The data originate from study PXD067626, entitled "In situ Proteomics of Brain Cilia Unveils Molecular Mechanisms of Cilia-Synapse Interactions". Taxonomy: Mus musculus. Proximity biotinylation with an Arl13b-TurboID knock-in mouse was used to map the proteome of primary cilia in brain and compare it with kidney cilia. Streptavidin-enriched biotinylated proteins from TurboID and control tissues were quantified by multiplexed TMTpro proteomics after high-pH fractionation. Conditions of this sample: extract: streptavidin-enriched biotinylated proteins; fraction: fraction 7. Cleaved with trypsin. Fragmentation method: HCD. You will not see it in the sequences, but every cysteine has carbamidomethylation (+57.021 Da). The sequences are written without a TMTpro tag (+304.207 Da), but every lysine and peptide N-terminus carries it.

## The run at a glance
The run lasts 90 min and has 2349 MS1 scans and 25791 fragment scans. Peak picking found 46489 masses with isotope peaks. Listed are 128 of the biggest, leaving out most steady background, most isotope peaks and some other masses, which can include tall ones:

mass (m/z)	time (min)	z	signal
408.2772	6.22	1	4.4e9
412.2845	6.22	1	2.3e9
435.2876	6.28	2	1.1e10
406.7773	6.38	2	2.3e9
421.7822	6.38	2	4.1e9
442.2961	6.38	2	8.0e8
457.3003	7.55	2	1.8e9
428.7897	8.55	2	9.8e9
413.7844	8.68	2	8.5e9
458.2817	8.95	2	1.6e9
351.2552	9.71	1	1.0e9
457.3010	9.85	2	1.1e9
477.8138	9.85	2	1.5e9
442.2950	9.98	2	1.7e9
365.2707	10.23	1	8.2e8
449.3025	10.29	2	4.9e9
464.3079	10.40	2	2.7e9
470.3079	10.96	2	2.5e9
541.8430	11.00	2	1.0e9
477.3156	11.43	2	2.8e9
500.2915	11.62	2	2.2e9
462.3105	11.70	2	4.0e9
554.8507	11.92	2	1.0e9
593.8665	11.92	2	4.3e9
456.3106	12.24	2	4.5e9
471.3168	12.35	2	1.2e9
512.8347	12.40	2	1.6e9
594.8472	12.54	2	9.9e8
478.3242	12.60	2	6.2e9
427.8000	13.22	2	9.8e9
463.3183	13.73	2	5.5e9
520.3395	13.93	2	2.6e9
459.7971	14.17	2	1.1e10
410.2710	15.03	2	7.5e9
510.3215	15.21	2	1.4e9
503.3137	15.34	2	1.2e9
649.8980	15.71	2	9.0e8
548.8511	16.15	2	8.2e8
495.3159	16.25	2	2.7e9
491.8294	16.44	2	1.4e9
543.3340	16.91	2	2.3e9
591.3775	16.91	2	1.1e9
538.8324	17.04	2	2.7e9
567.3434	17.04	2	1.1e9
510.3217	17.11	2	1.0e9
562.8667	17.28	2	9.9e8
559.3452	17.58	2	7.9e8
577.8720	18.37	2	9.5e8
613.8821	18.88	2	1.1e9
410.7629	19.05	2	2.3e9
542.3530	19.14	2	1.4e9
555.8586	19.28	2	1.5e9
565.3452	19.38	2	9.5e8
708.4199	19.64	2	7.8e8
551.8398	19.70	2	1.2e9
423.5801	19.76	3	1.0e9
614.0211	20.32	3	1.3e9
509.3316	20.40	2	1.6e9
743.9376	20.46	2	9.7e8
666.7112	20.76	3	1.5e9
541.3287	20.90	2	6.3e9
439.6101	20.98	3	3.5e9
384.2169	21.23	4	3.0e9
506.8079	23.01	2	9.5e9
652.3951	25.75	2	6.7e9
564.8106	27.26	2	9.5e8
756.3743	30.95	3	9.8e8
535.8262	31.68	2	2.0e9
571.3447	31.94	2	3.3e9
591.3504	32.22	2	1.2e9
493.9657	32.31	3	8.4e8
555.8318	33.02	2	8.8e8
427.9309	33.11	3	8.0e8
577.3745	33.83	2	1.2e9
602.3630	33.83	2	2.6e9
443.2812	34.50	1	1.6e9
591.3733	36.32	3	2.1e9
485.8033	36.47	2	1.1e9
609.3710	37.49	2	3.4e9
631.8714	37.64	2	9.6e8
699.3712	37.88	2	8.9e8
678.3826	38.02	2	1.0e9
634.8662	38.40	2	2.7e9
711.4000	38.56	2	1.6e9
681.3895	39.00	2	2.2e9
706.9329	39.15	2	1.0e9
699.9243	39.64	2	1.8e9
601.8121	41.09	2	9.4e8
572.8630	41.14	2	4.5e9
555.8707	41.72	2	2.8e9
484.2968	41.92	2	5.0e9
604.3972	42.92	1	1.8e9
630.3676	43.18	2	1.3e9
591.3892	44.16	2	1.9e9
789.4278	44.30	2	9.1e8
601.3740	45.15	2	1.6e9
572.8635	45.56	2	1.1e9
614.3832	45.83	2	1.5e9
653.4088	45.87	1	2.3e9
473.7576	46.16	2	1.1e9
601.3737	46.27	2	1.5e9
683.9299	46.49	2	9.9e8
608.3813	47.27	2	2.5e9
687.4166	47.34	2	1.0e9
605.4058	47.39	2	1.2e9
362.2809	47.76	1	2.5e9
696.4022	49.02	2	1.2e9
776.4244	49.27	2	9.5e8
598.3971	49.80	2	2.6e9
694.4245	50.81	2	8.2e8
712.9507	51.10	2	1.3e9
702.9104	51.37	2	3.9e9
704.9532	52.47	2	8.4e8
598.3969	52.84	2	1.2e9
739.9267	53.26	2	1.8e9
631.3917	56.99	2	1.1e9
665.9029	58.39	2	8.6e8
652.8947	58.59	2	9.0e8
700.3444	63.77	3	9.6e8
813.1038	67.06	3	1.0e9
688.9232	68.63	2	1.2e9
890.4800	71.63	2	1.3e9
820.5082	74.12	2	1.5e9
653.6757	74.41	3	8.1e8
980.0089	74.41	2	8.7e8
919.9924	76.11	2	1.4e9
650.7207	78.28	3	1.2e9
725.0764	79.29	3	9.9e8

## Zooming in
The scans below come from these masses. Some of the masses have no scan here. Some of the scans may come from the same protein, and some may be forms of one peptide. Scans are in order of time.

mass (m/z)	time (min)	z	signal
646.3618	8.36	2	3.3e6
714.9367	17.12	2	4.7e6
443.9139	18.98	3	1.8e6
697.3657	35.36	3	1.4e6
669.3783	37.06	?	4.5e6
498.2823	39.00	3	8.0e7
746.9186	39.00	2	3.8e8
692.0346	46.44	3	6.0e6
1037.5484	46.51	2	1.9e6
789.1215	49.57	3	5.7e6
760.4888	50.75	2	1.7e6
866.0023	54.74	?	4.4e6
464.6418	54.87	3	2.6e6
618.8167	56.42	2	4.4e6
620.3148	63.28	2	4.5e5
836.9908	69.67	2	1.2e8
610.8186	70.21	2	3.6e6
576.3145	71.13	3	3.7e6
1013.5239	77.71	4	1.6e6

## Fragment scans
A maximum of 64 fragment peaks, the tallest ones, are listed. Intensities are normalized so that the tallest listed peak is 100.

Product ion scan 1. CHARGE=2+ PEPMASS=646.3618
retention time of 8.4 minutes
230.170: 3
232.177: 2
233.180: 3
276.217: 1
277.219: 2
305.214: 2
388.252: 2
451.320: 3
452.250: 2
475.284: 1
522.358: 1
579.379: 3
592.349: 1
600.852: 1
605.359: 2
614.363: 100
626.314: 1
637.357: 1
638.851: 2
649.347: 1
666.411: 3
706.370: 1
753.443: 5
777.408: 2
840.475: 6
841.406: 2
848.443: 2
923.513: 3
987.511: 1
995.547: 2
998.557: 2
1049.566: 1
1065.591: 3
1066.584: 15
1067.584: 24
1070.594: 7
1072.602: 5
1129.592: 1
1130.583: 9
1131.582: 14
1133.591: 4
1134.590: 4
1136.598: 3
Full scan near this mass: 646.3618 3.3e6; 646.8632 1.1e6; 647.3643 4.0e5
Peaks accounted for: 305.21 [cleaved tag], 451.32 [y1], 452.25 [b1], 475.28 [b2-CH4SO], 522.36 [y2], 579.38 [y3], 614.36 [prec-CH4SO^2+], 626.31 [b3], 637.36 [prec-H2O^2+], 649.35 [b4-CH4SO], 666.41 [y4], 706.37 [b5-CH4SO], 753.44 [y5], 777.41 [b6-CH4SO], 840.48 [y6], 841.41 [b6]
Suggested sequence: M[+15.9949]SSSGAK (90%)
Source protein: 2',3'-cyclic-nucleotide 3'-phosphodiesterase (Cnp, P16330)

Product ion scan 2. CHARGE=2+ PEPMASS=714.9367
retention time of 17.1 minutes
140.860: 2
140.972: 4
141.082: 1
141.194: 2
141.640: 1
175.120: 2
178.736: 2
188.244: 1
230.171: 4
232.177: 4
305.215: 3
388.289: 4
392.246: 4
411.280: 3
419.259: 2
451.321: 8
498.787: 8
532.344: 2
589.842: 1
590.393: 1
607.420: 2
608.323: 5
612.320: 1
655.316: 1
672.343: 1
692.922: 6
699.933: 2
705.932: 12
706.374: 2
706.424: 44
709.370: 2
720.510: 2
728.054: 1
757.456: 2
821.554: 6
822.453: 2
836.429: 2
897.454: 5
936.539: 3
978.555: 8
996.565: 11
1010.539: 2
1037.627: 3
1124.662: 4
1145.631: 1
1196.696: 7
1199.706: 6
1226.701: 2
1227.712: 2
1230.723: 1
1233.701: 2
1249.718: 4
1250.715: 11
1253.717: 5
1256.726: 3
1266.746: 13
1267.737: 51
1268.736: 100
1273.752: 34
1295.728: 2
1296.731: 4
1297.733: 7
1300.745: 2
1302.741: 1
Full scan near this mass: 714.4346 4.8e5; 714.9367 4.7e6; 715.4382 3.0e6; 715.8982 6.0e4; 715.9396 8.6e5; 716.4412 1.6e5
Peaks accounted for: 305.22 [cleaved tag], 392.25 [b1], 411.28 [y4^2+], 451.32 [y1], 590.39 [y2-NH3], 607.42 [y2], 608.32 [b3], 705.93 [prec-H2O^2+], 706.42 [prec-NH3^2+], 709.37 [b4], 720.51 [y3], 821.55 [y4], 822.45 [b5], 978.56 [b6], 1037.63 [y6]
Suggested sequence: SSETLRK (90%)
Source protein: 2',3'-cyclic-nucleotide 3'-phosphodiesterase (Cnp, P16330)

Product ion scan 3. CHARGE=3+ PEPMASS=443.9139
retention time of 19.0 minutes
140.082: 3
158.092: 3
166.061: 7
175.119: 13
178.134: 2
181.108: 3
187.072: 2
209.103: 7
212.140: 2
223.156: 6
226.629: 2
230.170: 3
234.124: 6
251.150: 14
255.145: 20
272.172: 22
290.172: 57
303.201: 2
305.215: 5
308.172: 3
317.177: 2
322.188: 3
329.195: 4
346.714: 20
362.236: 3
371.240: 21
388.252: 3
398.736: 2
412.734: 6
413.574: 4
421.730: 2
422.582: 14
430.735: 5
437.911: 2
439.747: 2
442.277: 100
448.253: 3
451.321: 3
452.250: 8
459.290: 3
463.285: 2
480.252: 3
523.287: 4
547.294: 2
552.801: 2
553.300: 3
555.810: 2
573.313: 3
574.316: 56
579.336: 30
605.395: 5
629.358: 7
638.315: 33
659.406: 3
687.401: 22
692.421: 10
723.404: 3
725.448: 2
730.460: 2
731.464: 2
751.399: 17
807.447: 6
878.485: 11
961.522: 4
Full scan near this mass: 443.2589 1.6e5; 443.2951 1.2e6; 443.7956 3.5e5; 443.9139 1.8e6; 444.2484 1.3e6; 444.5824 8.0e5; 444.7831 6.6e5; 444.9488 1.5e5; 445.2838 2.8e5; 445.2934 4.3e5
Peaks accounted for: 158.09 [y1-NH3], 175.12 [y1], 181.11 [int(HA-CO)], 187.07 [int(AD)], 209.10 [int(HA)], 223.16 [int(LH-CO)], 251.15 [int(LH)], 255.15 [y2-NH3], 272.17 [y2], 290.17 [y5^2+], 305.22 [cleaved tag], 308.17 [int(HAV)], 322.19 [int(LHA)], 346.71 [y6^2+], 371.24 [y3], 422.58 [prec-CH4SO^3+], 437.91 [prec-H2O^3+], 439.75 [y8^2+], 442.28 [y4], 452.25 [b1], 459.29 [b2-CH4SO], 480.25 [b6^2+], 523.29 [b2], 574.32 [b3-CH4SO], 579.34 [y5], 638.32 [b3], 687.40 [b4-CH4SO], 692.42 [y6], 723.40 [a4], 751.40 [b4], 807.45 [y7], 878.49 [y8]
Suggested sequence: M[+15.9949]ADLHAVPR (99%)
Source protein: Dihydropyrimidinase-related protein 3 (Dpysl3, Q62188)

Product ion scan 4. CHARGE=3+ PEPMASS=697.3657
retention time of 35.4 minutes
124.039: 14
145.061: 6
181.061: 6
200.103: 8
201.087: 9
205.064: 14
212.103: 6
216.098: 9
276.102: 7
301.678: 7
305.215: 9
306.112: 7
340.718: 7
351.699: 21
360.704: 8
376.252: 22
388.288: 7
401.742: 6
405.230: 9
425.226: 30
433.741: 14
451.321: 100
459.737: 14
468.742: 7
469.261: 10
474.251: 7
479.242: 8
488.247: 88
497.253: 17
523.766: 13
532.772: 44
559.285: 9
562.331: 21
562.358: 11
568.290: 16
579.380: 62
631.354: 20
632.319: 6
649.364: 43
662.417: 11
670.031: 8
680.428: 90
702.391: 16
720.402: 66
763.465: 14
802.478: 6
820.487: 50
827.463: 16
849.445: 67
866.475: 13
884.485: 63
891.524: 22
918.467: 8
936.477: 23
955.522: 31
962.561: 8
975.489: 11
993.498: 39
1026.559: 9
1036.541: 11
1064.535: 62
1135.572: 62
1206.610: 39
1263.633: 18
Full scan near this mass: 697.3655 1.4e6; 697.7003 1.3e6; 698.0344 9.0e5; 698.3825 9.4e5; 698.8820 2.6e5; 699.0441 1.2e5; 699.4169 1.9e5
Peaks accounted for: 145.06 [int(SG)], 200.10 [int(GAA)], 201.09 [int(AE)], 205.06 [int(GM[+15.9949])], 216.10 [int(SGA)], 276.10 [int(AGM[+15.9949])], 305.22 [cleaved tag], 306.11 [int(GM[+15.9949]T)], 340.72 [y3^2+], 376.25 [b1], 405.23 [y4-H2O^2+], 433.74 [y5-H2O^2+], 451.32 [y1], 469.26 [y6-H2O^2+], 562.33 [b2], 562.36 [y2-NH3], 579.38 [y2], 631.35 [b3-H2O], 649.36 [b3], 662.42 [y3-H2O], 680.43 [y3], 702.39 [b4-H2O], 720.40 [b4], 763.47 [y4-CH4SO], 820.49 [y5-CH4SO], 827.46 [y4], 849.45 [b5], 866.48 [y5-H2O], 884.49 [y5], 891.52 [y6-CH4SO], 918.47 [b6-H2O], 936.48 [b6], 955.52 [y6], 962.56 [y7-CH4SO], 975.49 [b7-H2O], 993.50 [b7], 1026.56 [y7], 1036.54 [a8], 1064.54 [b8], 1135.57 [b9], 1206.61 [b10], 1263.63 [b11]
Suggested sequence: AWSAESGAAAGM[+15.9949]TQK (99%)
Source protein: Phosphatidylinositol 4-phosphate 5-kinase type-1 gamma (Pip5k1c, O70161)

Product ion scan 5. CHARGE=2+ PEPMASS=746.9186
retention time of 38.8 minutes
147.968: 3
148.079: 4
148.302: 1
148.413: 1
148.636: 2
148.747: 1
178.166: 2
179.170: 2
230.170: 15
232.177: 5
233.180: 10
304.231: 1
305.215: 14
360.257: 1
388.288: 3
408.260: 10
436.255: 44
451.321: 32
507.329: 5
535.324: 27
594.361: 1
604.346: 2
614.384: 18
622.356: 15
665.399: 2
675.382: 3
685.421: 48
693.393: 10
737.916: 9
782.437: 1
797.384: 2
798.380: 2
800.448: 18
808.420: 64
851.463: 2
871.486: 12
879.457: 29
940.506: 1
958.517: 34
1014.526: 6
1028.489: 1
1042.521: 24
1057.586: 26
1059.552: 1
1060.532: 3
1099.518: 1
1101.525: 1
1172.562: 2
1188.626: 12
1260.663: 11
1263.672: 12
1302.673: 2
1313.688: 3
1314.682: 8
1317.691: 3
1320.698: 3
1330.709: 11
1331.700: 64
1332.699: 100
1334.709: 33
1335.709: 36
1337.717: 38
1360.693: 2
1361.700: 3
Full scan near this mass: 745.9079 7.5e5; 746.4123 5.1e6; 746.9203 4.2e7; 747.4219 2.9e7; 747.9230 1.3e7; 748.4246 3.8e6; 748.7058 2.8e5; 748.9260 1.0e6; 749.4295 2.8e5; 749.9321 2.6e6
Peaks accounted for: 305.22 [cleaved tag], 408.26 [a1], 436.26 [b1], 451.32 [y1], 507.33 [a2], 535.32 [b2], 594.36 [a3], 604.35 [b3-H2O], 614.38 [y2], 622.36 [b3], 665.40 [a4], 675.38 [b4-H2O], 685.42 [y3], 693.39 [b4], 737.92 [prec-H2O^2+], 782.44 [y4-H2O], 800.45 [y4], 808.42 [b5], 851.46 [a6], 871.49 [y5], 879.46 [b6], 940.51 [y6-H2O], 958.52 [y6], 1014.53 [a7], 1042.52 [b7], 1057.59 [y7]
Suggested sequence: MVSADAYK (99%)
Source protein: 2',3'-cyclic-nucleotide 3'-phosphodiesterase (Cnp, P16330)

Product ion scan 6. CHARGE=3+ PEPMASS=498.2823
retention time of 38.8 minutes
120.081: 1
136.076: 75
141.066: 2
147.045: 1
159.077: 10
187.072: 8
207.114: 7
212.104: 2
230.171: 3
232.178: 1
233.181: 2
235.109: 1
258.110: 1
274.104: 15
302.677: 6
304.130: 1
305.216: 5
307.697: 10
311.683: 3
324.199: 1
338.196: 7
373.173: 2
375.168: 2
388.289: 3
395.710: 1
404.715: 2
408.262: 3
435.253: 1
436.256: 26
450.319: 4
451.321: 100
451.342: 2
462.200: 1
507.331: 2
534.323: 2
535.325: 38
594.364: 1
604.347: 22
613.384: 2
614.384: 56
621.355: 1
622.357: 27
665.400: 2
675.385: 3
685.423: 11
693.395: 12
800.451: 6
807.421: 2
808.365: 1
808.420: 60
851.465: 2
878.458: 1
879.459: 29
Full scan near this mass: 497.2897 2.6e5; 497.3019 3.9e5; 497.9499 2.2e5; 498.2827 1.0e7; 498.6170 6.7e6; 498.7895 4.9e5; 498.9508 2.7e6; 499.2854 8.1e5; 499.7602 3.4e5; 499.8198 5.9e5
Same neutral mass as scan 5, in a different charge state and at about the same time. The peaks in common include scan 5's b3, b4, b5, b6, y1, y2, y3 and y4.
Peaks accounted for: 136.08 [Y immonium], 141.07 [int(SA-H2O)], 159.08 [int(SA)], 187.07 [int(AD)], 207.11 [int(AY-CO)], 235.11 [int(AY)], 258.11 [int(ADA)], 274.10 [int(SAD)], 305.22 [cleaved tag], 307.70 [y2^2+], 373.17 [int(VSAD)], 408.26 [a1], 436.26 [b1], 451.32 [y1], 507.33 [a2], 535.33 [b2], 594.36 [a3], 604.35 [b3-H2O], 614.38 [y2], 622.36 [b3], 665.40 [a4], 675.39 [b4-H2O], 685.42 [y3], 693.40 [b4], 800.45 [y4], 808.42 [b5], 851.47 [a6], 879.46 [b6]
Suggested sequence: MVSADAYK (99%)
Source protein: 2',3'-cyclic-nucleotide 3'-phosphodiesterase (Cnp, P16330)

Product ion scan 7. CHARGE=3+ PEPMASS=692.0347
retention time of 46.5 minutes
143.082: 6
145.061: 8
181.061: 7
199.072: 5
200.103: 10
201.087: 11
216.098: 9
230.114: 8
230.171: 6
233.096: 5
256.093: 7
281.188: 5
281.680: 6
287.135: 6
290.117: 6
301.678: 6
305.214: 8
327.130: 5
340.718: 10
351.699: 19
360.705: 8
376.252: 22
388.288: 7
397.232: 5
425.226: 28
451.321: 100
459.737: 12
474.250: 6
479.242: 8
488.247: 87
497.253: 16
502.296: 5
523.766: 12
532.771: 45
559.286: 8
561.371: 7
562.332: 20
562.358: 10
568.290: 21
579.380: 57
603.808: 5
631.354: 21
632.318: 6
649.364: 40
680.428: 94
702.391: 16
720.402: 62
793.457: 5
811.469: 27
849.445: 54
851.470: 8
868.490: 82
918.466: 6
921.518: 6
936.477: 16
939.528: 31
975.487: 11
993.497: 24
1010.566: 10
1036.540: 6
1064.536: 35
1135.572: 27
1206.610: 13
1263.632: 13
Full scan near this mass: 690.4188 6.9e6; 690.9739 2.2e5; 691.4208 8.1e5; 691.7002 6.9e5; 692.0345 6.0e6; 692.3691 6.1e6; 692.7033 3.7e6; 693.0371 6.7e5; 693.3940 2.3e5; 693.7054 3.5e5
Relative to scan 4, the neutral mass is about 15.99 Da lighter. Shared peaks include that scan's b8, b9, b10, b11, y1, y2, y3 and y3^2+. Moved by the same mass: scan 4's y4 to 811.47, y5 to 868.49, y6 to 939.53, y7 to 1010.57.
Peaks accounted for: 143.08 [int(AA)], 145.06 [int(SG)], 200.10 [int(GAA)], 201.09 [int(AE)], 216.10 [int(SGA)], 230.11 [int(TQ)], 233.10 [int(MT)], 281.68 [y2-NH3^2+], 287.14 [int(SGAA)], 290.12 [int(GMT)], 305.21 [cleaved tag], 340.72 [y3^2+], 376.25 [b1], 397.23 [y4-H2O^2+], 451.32 [y1], 561.37 [y2-H2O], 562.33 [b2], 562.36 [y2-NH3], 579.38 [y2], 631.35 [b3-H2O], 649.36 [b3], 680.43 [y3], 702.39 [b4-H2O], 720.40 [b4], 793.46 [y4-H2O], 811.47 [y4], 849.45 [b5], 851.47 [y5-NH3], 868.49 [y5], 918.47 [b6-H2O], 921.52 [y6-H2O], 936.48 [b6], 939.53 [y6], 975.49 [b7-H2O], 993.50 [b7], 1010.57 [y7], 1036.54 [a8], 1064.54 [b8], 1135.57 [b9], 1206.61 [b10], 1263.63 [b11]
Suggested sequence: AWSAESGAAAGMTQK (99%)
Source protein: Phosphatidylinositol 4-phosphate 5-kinase type-1 gamma (Pip5k1c, O70161)

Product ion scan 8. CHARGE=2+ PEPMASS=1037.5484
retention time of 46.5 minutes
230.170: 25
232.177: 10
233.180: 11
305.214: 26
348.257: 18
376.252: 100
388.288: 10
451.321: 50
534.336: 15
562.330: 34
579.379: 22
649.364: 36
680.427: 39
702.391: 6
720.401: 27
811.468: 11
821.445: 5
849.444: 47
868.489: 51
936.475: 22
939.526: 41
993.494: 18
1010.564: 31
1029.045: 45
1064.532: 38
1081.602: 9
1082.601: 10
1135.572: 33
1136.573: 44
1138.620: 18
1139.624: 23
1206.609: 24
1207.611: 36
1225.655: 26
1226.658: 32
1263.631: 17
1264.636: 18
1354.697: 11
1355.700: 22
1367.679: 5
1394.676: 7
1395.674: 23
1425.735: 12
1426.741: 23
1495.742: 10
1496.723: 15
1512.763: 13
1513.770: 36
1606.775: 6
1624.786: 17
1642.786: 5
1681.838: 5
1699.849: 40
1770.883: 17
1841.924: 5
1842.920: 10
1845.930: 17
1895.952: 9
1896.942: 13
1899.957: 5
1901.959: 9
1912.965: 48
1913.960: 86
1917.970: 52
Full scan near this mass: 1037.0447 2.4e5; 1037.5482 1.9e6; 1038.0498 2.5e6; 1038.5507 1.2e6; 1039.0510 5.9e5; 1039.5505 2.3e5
The same neutral mass as scan 7, at another charge and at about the same time. Shared peaks include that scan's b11, y1, y2, y3, y4, y5, y6 and y7.
Peaks accounted for: 305.21 [cleaved tag], 348.26 [a1], 376.25 [b1], 451.32 [y1], 534.34 [a2], 562.33 [b2], 579.38 [y2], 649.36 [b3], 680.43 [y3], 702.39 [b4-H2O], 720.40 [b4], 811.47 [y4], 821.45 [a5], 849.44 [b5], 868.49 [y5], 936.48 [b6], 939.53 [y6], 993.49 [b7], 1010.56 [y7], 1029.05 [prec-NH3^2+], 1064.53 [b8], 1081.60 [y8], 1082.60 [y8 isotope], 1135.57 [b9], 1136.57 [b9 isotope], 1138.62 [y9], 1139.62 [y9 isotope], 1206.61 [b10], 1225.66 [y10], 1226.66 [y10 isotope], 1263.63 [b11], 1264.64 [b11 isotope], 1354.70 [y11], 1394.68 [b12], 1425.74 [y12], 1512.76 [y13]
Suggested sequence: AWSAESGAAAGMTQK (99%)
Source protein: Phosphatidylinositol 4-phosphate 5-kinase type-1 gamma (Pip5k1c, O70161)

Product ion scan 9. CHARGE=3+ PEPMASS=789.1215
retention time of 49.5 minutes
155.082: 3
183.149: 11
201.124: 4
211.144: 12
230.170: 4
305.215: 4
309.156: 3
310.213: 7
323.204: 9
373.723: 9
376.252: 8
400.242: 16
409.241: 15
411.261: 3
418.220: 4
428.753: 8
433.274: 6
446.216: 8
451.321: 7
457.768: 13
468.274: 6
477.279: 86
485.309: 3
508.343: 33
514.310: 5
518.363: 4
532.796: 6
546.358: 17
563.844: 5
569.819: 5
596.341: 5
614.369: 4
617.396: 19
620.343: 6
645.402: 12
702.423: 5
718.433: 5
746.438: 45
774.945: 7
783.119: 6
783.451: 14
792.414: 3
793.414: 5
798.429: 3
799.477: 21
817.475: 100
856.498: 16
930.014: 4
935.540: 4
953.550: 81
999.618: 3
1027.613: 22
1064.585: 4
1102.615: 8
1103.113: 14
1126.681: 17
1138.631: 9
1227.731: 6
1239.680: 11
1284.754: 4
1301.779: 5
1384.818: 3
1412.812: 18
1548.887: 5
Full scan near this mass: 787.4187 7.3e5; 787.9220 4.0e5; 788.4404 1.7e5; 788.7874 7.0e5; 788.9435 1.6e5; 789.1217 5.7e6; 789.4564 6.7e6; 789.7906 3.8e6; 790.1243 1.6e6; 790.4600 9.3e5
Peaks accounted for: 155.08 [int(PG)], 183.15 [int(PL-CO)], 201.12 [int(VT)], 211.14 [int(PL)], 305.22 [cleaved tag], 309.16 [int(PGPG)], 310.21 [int(PLV)], 323.20 [y3^2+], 376.25 [b1], 400.24 [y5^2+], 411.26 [int(PLVT)], 428.75 [y6^2+], 433.27 [b2], 446.22 [int(PGPGH)], 451.32 [y1], 477.28 [y7^2+], 508.34 [y2], 518.36 [a3], 532.80 [y8-NH3^2+], 546.36 [b3], 569.82 [y9^2+], 596.34 [int(PLVTGQ)], 617.40 [b4], 620.34 [y10^2+], 645.40 [y3], 702.42 [y4], 746.44 [b5], 774.95 [y13^2+], 783.12 [prec-H2O^3+], 783.45 [prec-NH3^3+], 799.48 [y5], 817.48 [b6], 856.50 [y6], 953.55 [y7], 999.62 [a8], 1027.61 [b8], 1064.59 [y8-NH3], 1126.68 [b9], 1138.63 [y9], 1227.73 [b10], 1239.68 [y10], 1284.75 [b11], 1384.82 [a12], 1412.81 [b12], 1548.89 [y13]
Suggested sequence: AGLAEAPLVTGQPGPGHGK (99%)
Source protein: Phosphatidylinositol 4-phosphate 5-kinase type-1 gamma (Pip5k1c, O70161)

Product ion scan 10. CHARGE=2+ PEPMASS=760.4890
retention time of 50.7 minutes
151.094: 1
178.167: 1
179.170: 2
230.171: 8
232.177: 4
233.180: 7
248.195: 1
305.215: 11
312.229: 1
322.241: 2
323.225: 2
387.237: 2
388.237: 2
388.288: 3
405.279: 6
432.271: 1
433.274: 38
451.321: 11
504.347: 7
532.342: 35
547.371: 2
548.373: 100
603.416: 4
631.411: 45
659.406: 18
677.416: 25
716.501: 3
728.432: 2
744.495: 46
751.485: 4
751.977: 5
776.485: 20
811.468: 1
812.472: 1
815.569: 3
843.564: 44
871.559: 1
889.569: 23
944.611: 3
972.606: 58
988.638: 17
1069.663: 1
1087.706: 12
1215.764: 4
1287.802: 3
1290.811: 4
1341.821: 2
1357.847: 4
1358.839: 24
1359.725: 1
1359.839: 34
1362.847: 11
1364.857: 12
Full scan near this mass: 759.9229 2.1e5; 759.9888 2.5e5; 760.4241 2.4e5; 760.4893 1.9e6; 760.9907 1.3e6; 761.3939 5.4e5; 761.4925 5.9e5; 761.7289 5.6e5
Peaks accounted for: 305.22 [cleaved tag], 312.23 [int(VVL)], 405.28 [a1], 433.27 [b1], 451.32 [y1], 504.35 [a2], 532.34 [b2], 548.37 [y2], 603.42 [a3], 631.41 [b3], 659.41 [y3-H2O], 677.42 [y3], 716.50 [a4], 744.50 [b4], 751.49 [prec-H2O^2+], 751.98 [prec-NH3^2+], 776.49 [y4], 815.57 [a5], 843.56 [b5], 871.56 [y5-H2O], 889.57 [y5], 944.61 [a6], 972.61 [b6], 988.64 [y6], 1069.66 [b7], 1087.71 [y7]
Suggested sequence: QVVLVEPK (99%)
Source protein: 2',3'-cyclic-nucleotide 3'-phosphodiesterase (Cnp, P16330)

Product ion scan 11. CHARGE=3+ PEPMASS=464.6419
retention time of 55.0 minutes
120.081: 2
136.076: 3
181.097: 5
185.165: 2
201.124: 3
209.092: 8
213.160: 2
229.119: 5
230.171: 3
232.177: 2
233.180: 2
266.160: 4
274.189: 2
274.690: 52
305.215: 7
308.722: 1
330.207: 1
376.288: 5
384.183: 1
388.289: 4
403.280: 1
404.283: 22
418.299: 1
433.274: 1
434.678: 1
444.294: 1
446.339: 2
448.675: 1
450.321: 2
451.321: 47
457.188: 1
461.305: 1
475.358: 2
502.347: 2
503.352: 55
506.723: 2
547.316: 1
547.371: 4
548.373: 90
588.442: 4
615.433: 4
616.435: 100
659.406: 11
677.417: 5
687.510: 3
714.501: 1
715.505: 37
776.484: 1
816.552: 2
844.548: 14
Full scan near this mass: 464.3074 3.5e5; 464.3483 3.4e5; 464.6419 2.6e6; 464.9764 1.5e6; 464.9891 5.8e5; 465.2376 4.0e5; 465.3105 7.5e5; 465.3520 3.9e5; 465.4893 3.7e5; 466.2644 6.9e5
Relative to scan 10, this peptide measures about 128.06 Da lighter. Shared peaks include scan 10's y1, y2, y3 and y4. Shifted by that mass: that scan's b2 to 404.28 (b1 here), b3 to 503.35 (b2 here), b4 to 616.44 (b3 here), b5 to 715.51 (b4 here), b6 to 844.55 (b5 here).
Peaks accounted for: 185.17 [int(VL-CO)], 201.12 [int(VE-CO)], 213.16 [int(VL)], 229.12 [int(VE)], 274.69 [y2^2+], 305.22 [cleaved tag], 330.21 [y3-H2O^2+], 376.29 [a1], 404.28 [b1], 451.32 [y1], 475.36 [a2], 503.35 [b2], 548.37 [y2], 588.44 [a3], 616.44 [b3], 659.41 [y3-H2O], 677.42 [y3], 687.51 [a4], 715.51 [b4], 776.48 [y4], 816.55 [a5], 844.55 [b5]
Suggested sequence: VVLVEPK (99%)
Source protein: 2',3'-cyclic-nucleotide 3'-phosphodiesterase (Cnp, P16330)

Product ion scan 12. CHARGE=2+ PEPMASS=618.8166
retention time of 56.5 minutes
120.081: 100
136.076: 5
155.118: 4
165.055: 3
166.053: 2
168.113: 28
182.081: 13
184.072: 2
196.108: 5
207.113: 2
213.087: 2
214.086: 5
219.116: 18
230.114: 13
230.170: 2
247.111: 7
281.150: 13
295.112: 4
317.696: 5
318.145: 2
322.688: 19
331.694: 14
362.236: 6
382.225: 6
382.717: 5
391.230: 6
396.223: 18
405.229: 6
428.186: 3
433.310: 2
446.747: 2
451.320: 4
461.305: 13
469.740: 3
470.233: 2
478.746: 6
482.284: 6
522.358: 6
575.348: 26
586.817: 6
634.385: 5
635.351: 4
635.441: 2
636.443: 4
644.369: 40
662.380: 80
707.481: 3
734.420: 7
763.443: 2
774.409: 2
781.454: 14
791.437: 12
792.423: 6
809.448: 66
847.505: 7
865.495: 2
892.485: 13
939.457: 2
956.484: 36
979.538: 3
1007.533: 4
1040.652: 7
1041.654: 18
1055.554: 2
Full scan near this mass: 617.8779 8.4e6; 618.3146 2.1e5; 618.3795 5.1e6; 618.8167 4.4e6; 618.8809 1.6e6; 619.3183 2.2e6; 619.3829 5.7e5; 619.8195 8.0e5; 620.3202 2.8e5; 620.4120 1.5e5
Peaks accounted for: 120.08 [F immonium], 136.08 [Y immonium], 182.08 [y1], 219.12 [int(M[+15.9949]V-CO)], 247.11 [int(M[+15.9949]V)], 281.15 [y2], 295.11 [int(FM[+15.9949])], 362.24 [b1], 428.19 [y3], 433.31 [a2], 461.31 [b2], 575.35 [b3], 586.82 [prec-CH4SO^2+], 634.39 [a4], 644.37 [b4-H2O], 662.38 [b4], 781.45 [a5], 791.44 [b5-H2O], 792.42 [b5-NH3], 809.45 [b5], 892.49 [b6-CH4SO], 939.46 [b6-NH3], 956.48 [b6], 1055.55 [b7]
Suggested sequence: GVNSFM[+15.9949]VY (99%)
Source protein: Dihydropyrimidinase-related protein 3 (Dpysl3, Q62188)

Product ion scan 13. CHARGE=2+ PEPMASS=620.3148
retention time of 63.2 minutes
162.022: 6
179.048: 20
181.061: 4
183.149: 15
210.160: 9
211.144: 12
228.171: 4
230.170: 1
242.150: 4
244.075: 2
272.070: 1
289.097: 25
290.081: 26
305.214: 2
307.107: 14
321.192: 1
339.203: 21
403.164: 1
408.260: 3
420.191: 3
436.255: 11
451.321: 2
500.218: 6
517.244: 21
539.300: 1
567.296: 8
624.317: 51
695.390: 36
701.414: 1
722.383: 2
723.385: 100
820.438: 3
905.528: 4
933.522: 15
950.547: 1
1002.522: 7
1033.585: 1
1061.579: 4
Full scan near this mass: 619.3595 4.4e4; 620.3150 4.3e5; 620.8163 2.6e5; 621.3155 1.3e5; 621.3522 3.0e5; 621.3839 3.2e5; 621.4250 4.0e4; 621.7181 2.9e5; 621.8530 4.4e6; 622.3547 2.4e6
Peaks accounted for: nothing assigned
Suggested sequence: unassigned

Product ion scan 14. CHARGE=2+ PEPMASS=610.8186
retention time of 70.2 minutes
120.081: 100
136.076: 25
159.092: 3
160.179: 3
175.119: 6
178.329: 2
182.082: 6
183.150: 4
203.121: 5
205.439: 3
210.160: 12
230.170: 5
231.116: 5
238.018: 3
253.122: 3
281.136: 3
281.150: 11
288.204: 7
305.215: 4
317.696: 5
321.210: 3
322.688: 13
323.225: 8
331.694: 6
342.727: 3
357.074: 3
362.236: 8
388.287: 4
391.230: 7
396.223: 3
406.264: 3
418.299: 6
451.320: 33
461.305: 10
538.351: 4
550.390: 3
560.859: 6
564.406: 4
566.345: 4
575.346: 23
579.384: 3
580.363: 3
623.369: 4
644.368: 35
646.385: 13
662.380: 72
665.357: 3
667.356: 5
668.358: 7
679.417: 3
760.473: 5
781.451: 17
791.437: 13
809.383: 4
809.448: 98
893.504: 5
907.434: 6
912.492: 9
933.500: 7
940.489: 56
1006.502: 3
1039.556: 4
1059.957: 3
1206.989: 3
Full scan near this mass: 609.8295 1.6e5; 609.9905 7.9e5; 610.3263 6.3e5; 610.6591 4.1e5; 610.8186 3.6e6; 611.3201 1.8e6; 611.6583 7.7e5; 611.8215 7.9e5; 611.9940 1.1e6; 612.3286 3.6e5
Against scan 12, the neutral mass is about 16.00 Da lighter. Recurring here: that scan's b1, b2, b3, b4, b5, y1 and y2. Moved by the same mass: scan 12's b6 to 940.49, b7 to 1039.56.
Peaks accounted for: 120.08 [F immonium], 136.08 [Y immonium], 182.08 [y1], 203.12 [int(MV-CO)], 231.12 [int(MV)], 281.15 [y2], 305.22 [cleaved tag], 362.24 [b1], 461.31 [b2], 575.35 [b3], 644.37 [b4-H2O], 662.38 [b4], 781.45 [a5], 791.44 [b5-H2O], 809.45 [b5], 912.49 [a6], 940.49 [b6], 1039.56 [b7]
Suggested sequence: GVNSFMVY (99%)
Source protein: Dihydropyrimidinase-related protein 3 (Dpysl3, Q62188)

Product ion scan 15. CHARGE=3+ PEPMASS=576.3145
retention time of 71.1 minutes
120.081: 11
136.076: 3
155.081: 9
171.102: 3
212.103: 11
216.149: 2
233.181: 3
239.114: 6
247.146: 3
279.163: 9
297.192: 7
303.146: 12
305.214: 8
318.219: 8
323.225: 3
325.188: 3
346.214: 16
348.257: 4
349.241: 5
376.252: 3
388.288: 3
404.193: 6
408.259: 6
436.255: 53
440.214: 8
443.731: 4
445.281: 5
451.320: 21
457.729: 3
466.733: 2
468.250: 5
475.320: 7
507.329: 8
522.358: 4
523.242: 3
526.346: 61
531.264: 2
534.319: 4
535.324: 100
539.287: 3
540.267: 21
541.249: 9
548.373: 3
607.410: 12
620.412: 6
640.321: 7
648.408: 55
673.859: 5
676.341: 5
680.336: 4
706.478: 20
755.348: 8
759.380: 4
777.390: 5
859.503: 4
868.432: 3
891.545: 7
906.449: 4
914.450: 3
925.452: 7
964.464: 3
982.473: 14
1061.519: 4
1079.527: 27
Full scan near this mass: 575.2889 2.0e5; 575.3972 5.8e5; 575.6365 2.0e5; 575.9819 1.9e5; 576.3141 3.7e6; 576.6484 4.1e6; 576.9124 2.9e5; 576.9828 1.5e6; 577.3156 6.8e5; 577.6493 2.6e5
Peaks accounted for: 120.08 [F immonium], 155.08 [int(PG)], 212.10 [int(PGG)], 239.11 [int(HT)], 303.15 [y2], 305.21 [cleaved tag], 325.19 [int(IPGG)], 404.19 [y3], 408.26 [a1], 436.26 [b1], 440.21 [int(PGGID)], 507.33 [a2], 523.24 [y4-H2O], 531.26 [y10-H2O^2+], 535.32 [b2], 540.27 [y10^2+], 541.25 [y4], 620.41 [a3], 640.32 [y5], 648.41 [b3], 755.35 [y6], 859.50 [b6], 868.43 [y7], 925.45 [y8], 964.46 [y9-H2O], 982.47 [y9], 1061.52 [y10-H2O], 1079.53 [y10]
Suggested sequence: MVIPGGIDVHTHF (99%)
Source protein: Dihydropyrimidinase-related protein 3 (Dpysl3, Q62188)

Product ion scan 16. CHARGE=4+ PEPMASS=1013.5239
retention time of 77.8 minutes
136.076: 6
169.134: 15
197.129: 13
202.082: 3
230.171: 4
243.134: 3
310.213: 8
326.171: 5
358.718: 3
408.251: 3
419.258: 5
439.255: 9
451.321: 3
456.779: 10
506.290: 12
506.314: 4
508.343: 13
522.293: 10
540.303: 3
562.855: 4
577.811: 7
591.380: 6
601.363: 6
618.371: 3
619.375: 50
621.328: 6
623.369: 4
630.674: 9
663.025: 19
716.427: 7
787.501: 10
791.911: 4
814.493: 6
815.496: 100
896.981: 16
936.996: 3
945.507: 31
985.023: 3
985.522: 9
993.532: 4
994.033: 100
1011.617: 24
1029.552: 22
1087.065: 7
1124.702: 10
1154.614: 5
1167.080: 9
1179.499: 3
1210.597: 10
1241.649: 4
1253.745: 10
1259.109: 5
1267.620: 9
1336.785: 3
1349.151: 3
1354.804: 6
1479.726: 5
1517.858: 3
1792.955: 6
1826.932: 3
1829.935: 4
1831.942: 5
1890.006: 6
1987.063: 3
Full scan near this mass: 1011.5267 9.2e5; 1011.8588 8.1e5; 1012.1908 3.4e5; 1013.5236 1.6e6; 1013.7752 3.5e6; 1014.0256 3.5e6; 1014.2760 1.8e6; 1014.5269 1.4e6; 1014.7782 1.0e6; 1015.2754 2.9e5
Peaks accounted for: 136.08 [Y immonium], 169.13 [int(PV-CO)], 197.13 [int(PV)], 202.08 [int(NS)], 243.13 [int(LE)], 310.21 [int(LPV)], 419.26 [b1], 439.26 [int(PVLE)], 451.32 [y1], 506.29 [b2], 508.34 [y2], 540.30 [int(PVLET)], 577.81 [y7^2+], 591.38 [a3], 601.36 [b3-H2O], 619.38 [b3], 621.33 [y8^2+], 623.37 [y3], 630.67 [y14^3+], 663.03 [y15^3+], 716.43 [b4], 787.50 [a5], 791.91 [y11^2+], 815.50 [b5], 896.98 [y13^2+], 937.00 [y14-NH3^2+], 945.51 [y14^2+], 985.02 [y15-H2O^2+], 985.52 [y15-NH3^2+], 994.03 [y15^2+], 1011.62 [b7], 1029.55 [y16^2+], 1087.07 [y17^2+], 1124.70 [b8], 1154.61 [y7], 1167.08 [y18^2+], 1210.60 [y19^2+], 1241.65 [y8], 1253.75 [b9], 1259.11 [y20-NH3^2+], 1267.62 [y20^2+], 1336.79 [b10-H2O], 1349.15 [y21^2+], 1354.80 [b10], 1517.86 [b11], 1792.96 [y13], 1890.01 [y14], 1987.06 [y15]
Suggested sequence: NSLPVPVLETYNSCDAPPPLNNLSPYRDDGK (99%)
Source protein: Actin-binding protein WASF2 (Wasf2, Q8BH43)

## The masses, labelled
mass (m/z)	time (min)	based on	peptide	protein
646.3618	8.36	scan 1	M[+15.9949]SSSGAK	Cnp
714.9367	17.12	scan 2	SSETLRK	Cnp
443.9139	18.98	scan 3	M[+15.9949]ADLHAVPR	Dpysl3
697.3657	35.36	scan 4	AWSAESGAAAGM[+15.9949]TQK	Pip5k1c
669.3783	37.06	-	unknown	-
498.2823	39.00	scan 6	MVSADAYK	Cnp
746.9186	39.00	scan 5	MVSADAYK	Cnp
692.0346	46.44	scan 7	AWSAESGAAAGMTQK	Pip5k1c
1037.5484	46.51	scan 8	AWSAESGAAAGMTQK	Pip5k1c
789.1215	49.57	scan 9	AGLAEAPLVTGQPGPGHGK	Pip5k1c
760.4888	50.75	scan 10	QVVLVEPK	Cnp
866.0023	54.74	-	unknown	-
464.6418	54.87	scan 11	VVLVEPK	Cnp
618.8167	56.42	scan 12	GVNSFM[+15.9949]VY	Dpysl3
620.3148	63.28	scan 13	unknown	-
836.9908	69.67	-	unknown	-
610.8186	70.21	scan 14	GVNSFMVY	Dpysl3
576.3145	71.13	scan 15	MVIPGGIDVHTHF	Dpysl3
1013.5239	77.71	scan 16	NSLPVPVLETYNSCDAPPPLNNLSPYRDDGK	Wasf2

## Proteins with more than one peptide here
- Scans 1, 2, 5, 6, 10 and 11: 5 peptides of 2',3'-cyclic-nucleotide 3'-phosphodiesterase (Cnp, P16330). These scans cover residues 21-27, 80-87, 143-150 and 197-203 of its 420 residues.
- Scans 3, 12, 14 and 15: 3 peptides of Dihydropyrimidinase-related protein 3 (Dpysl3, Q62188). These scans cover residues 64-76, 160-167 and 488-496 of its 570 residues.
- Scans 4, 7, 8 and 9: 2 peptides of Phosphatidylinositol 4-phosphate 5-kinase type-1 gamma (Pip5k1c, O70161). These scans cover residues 22-36 and 38-56 of its 661 residues.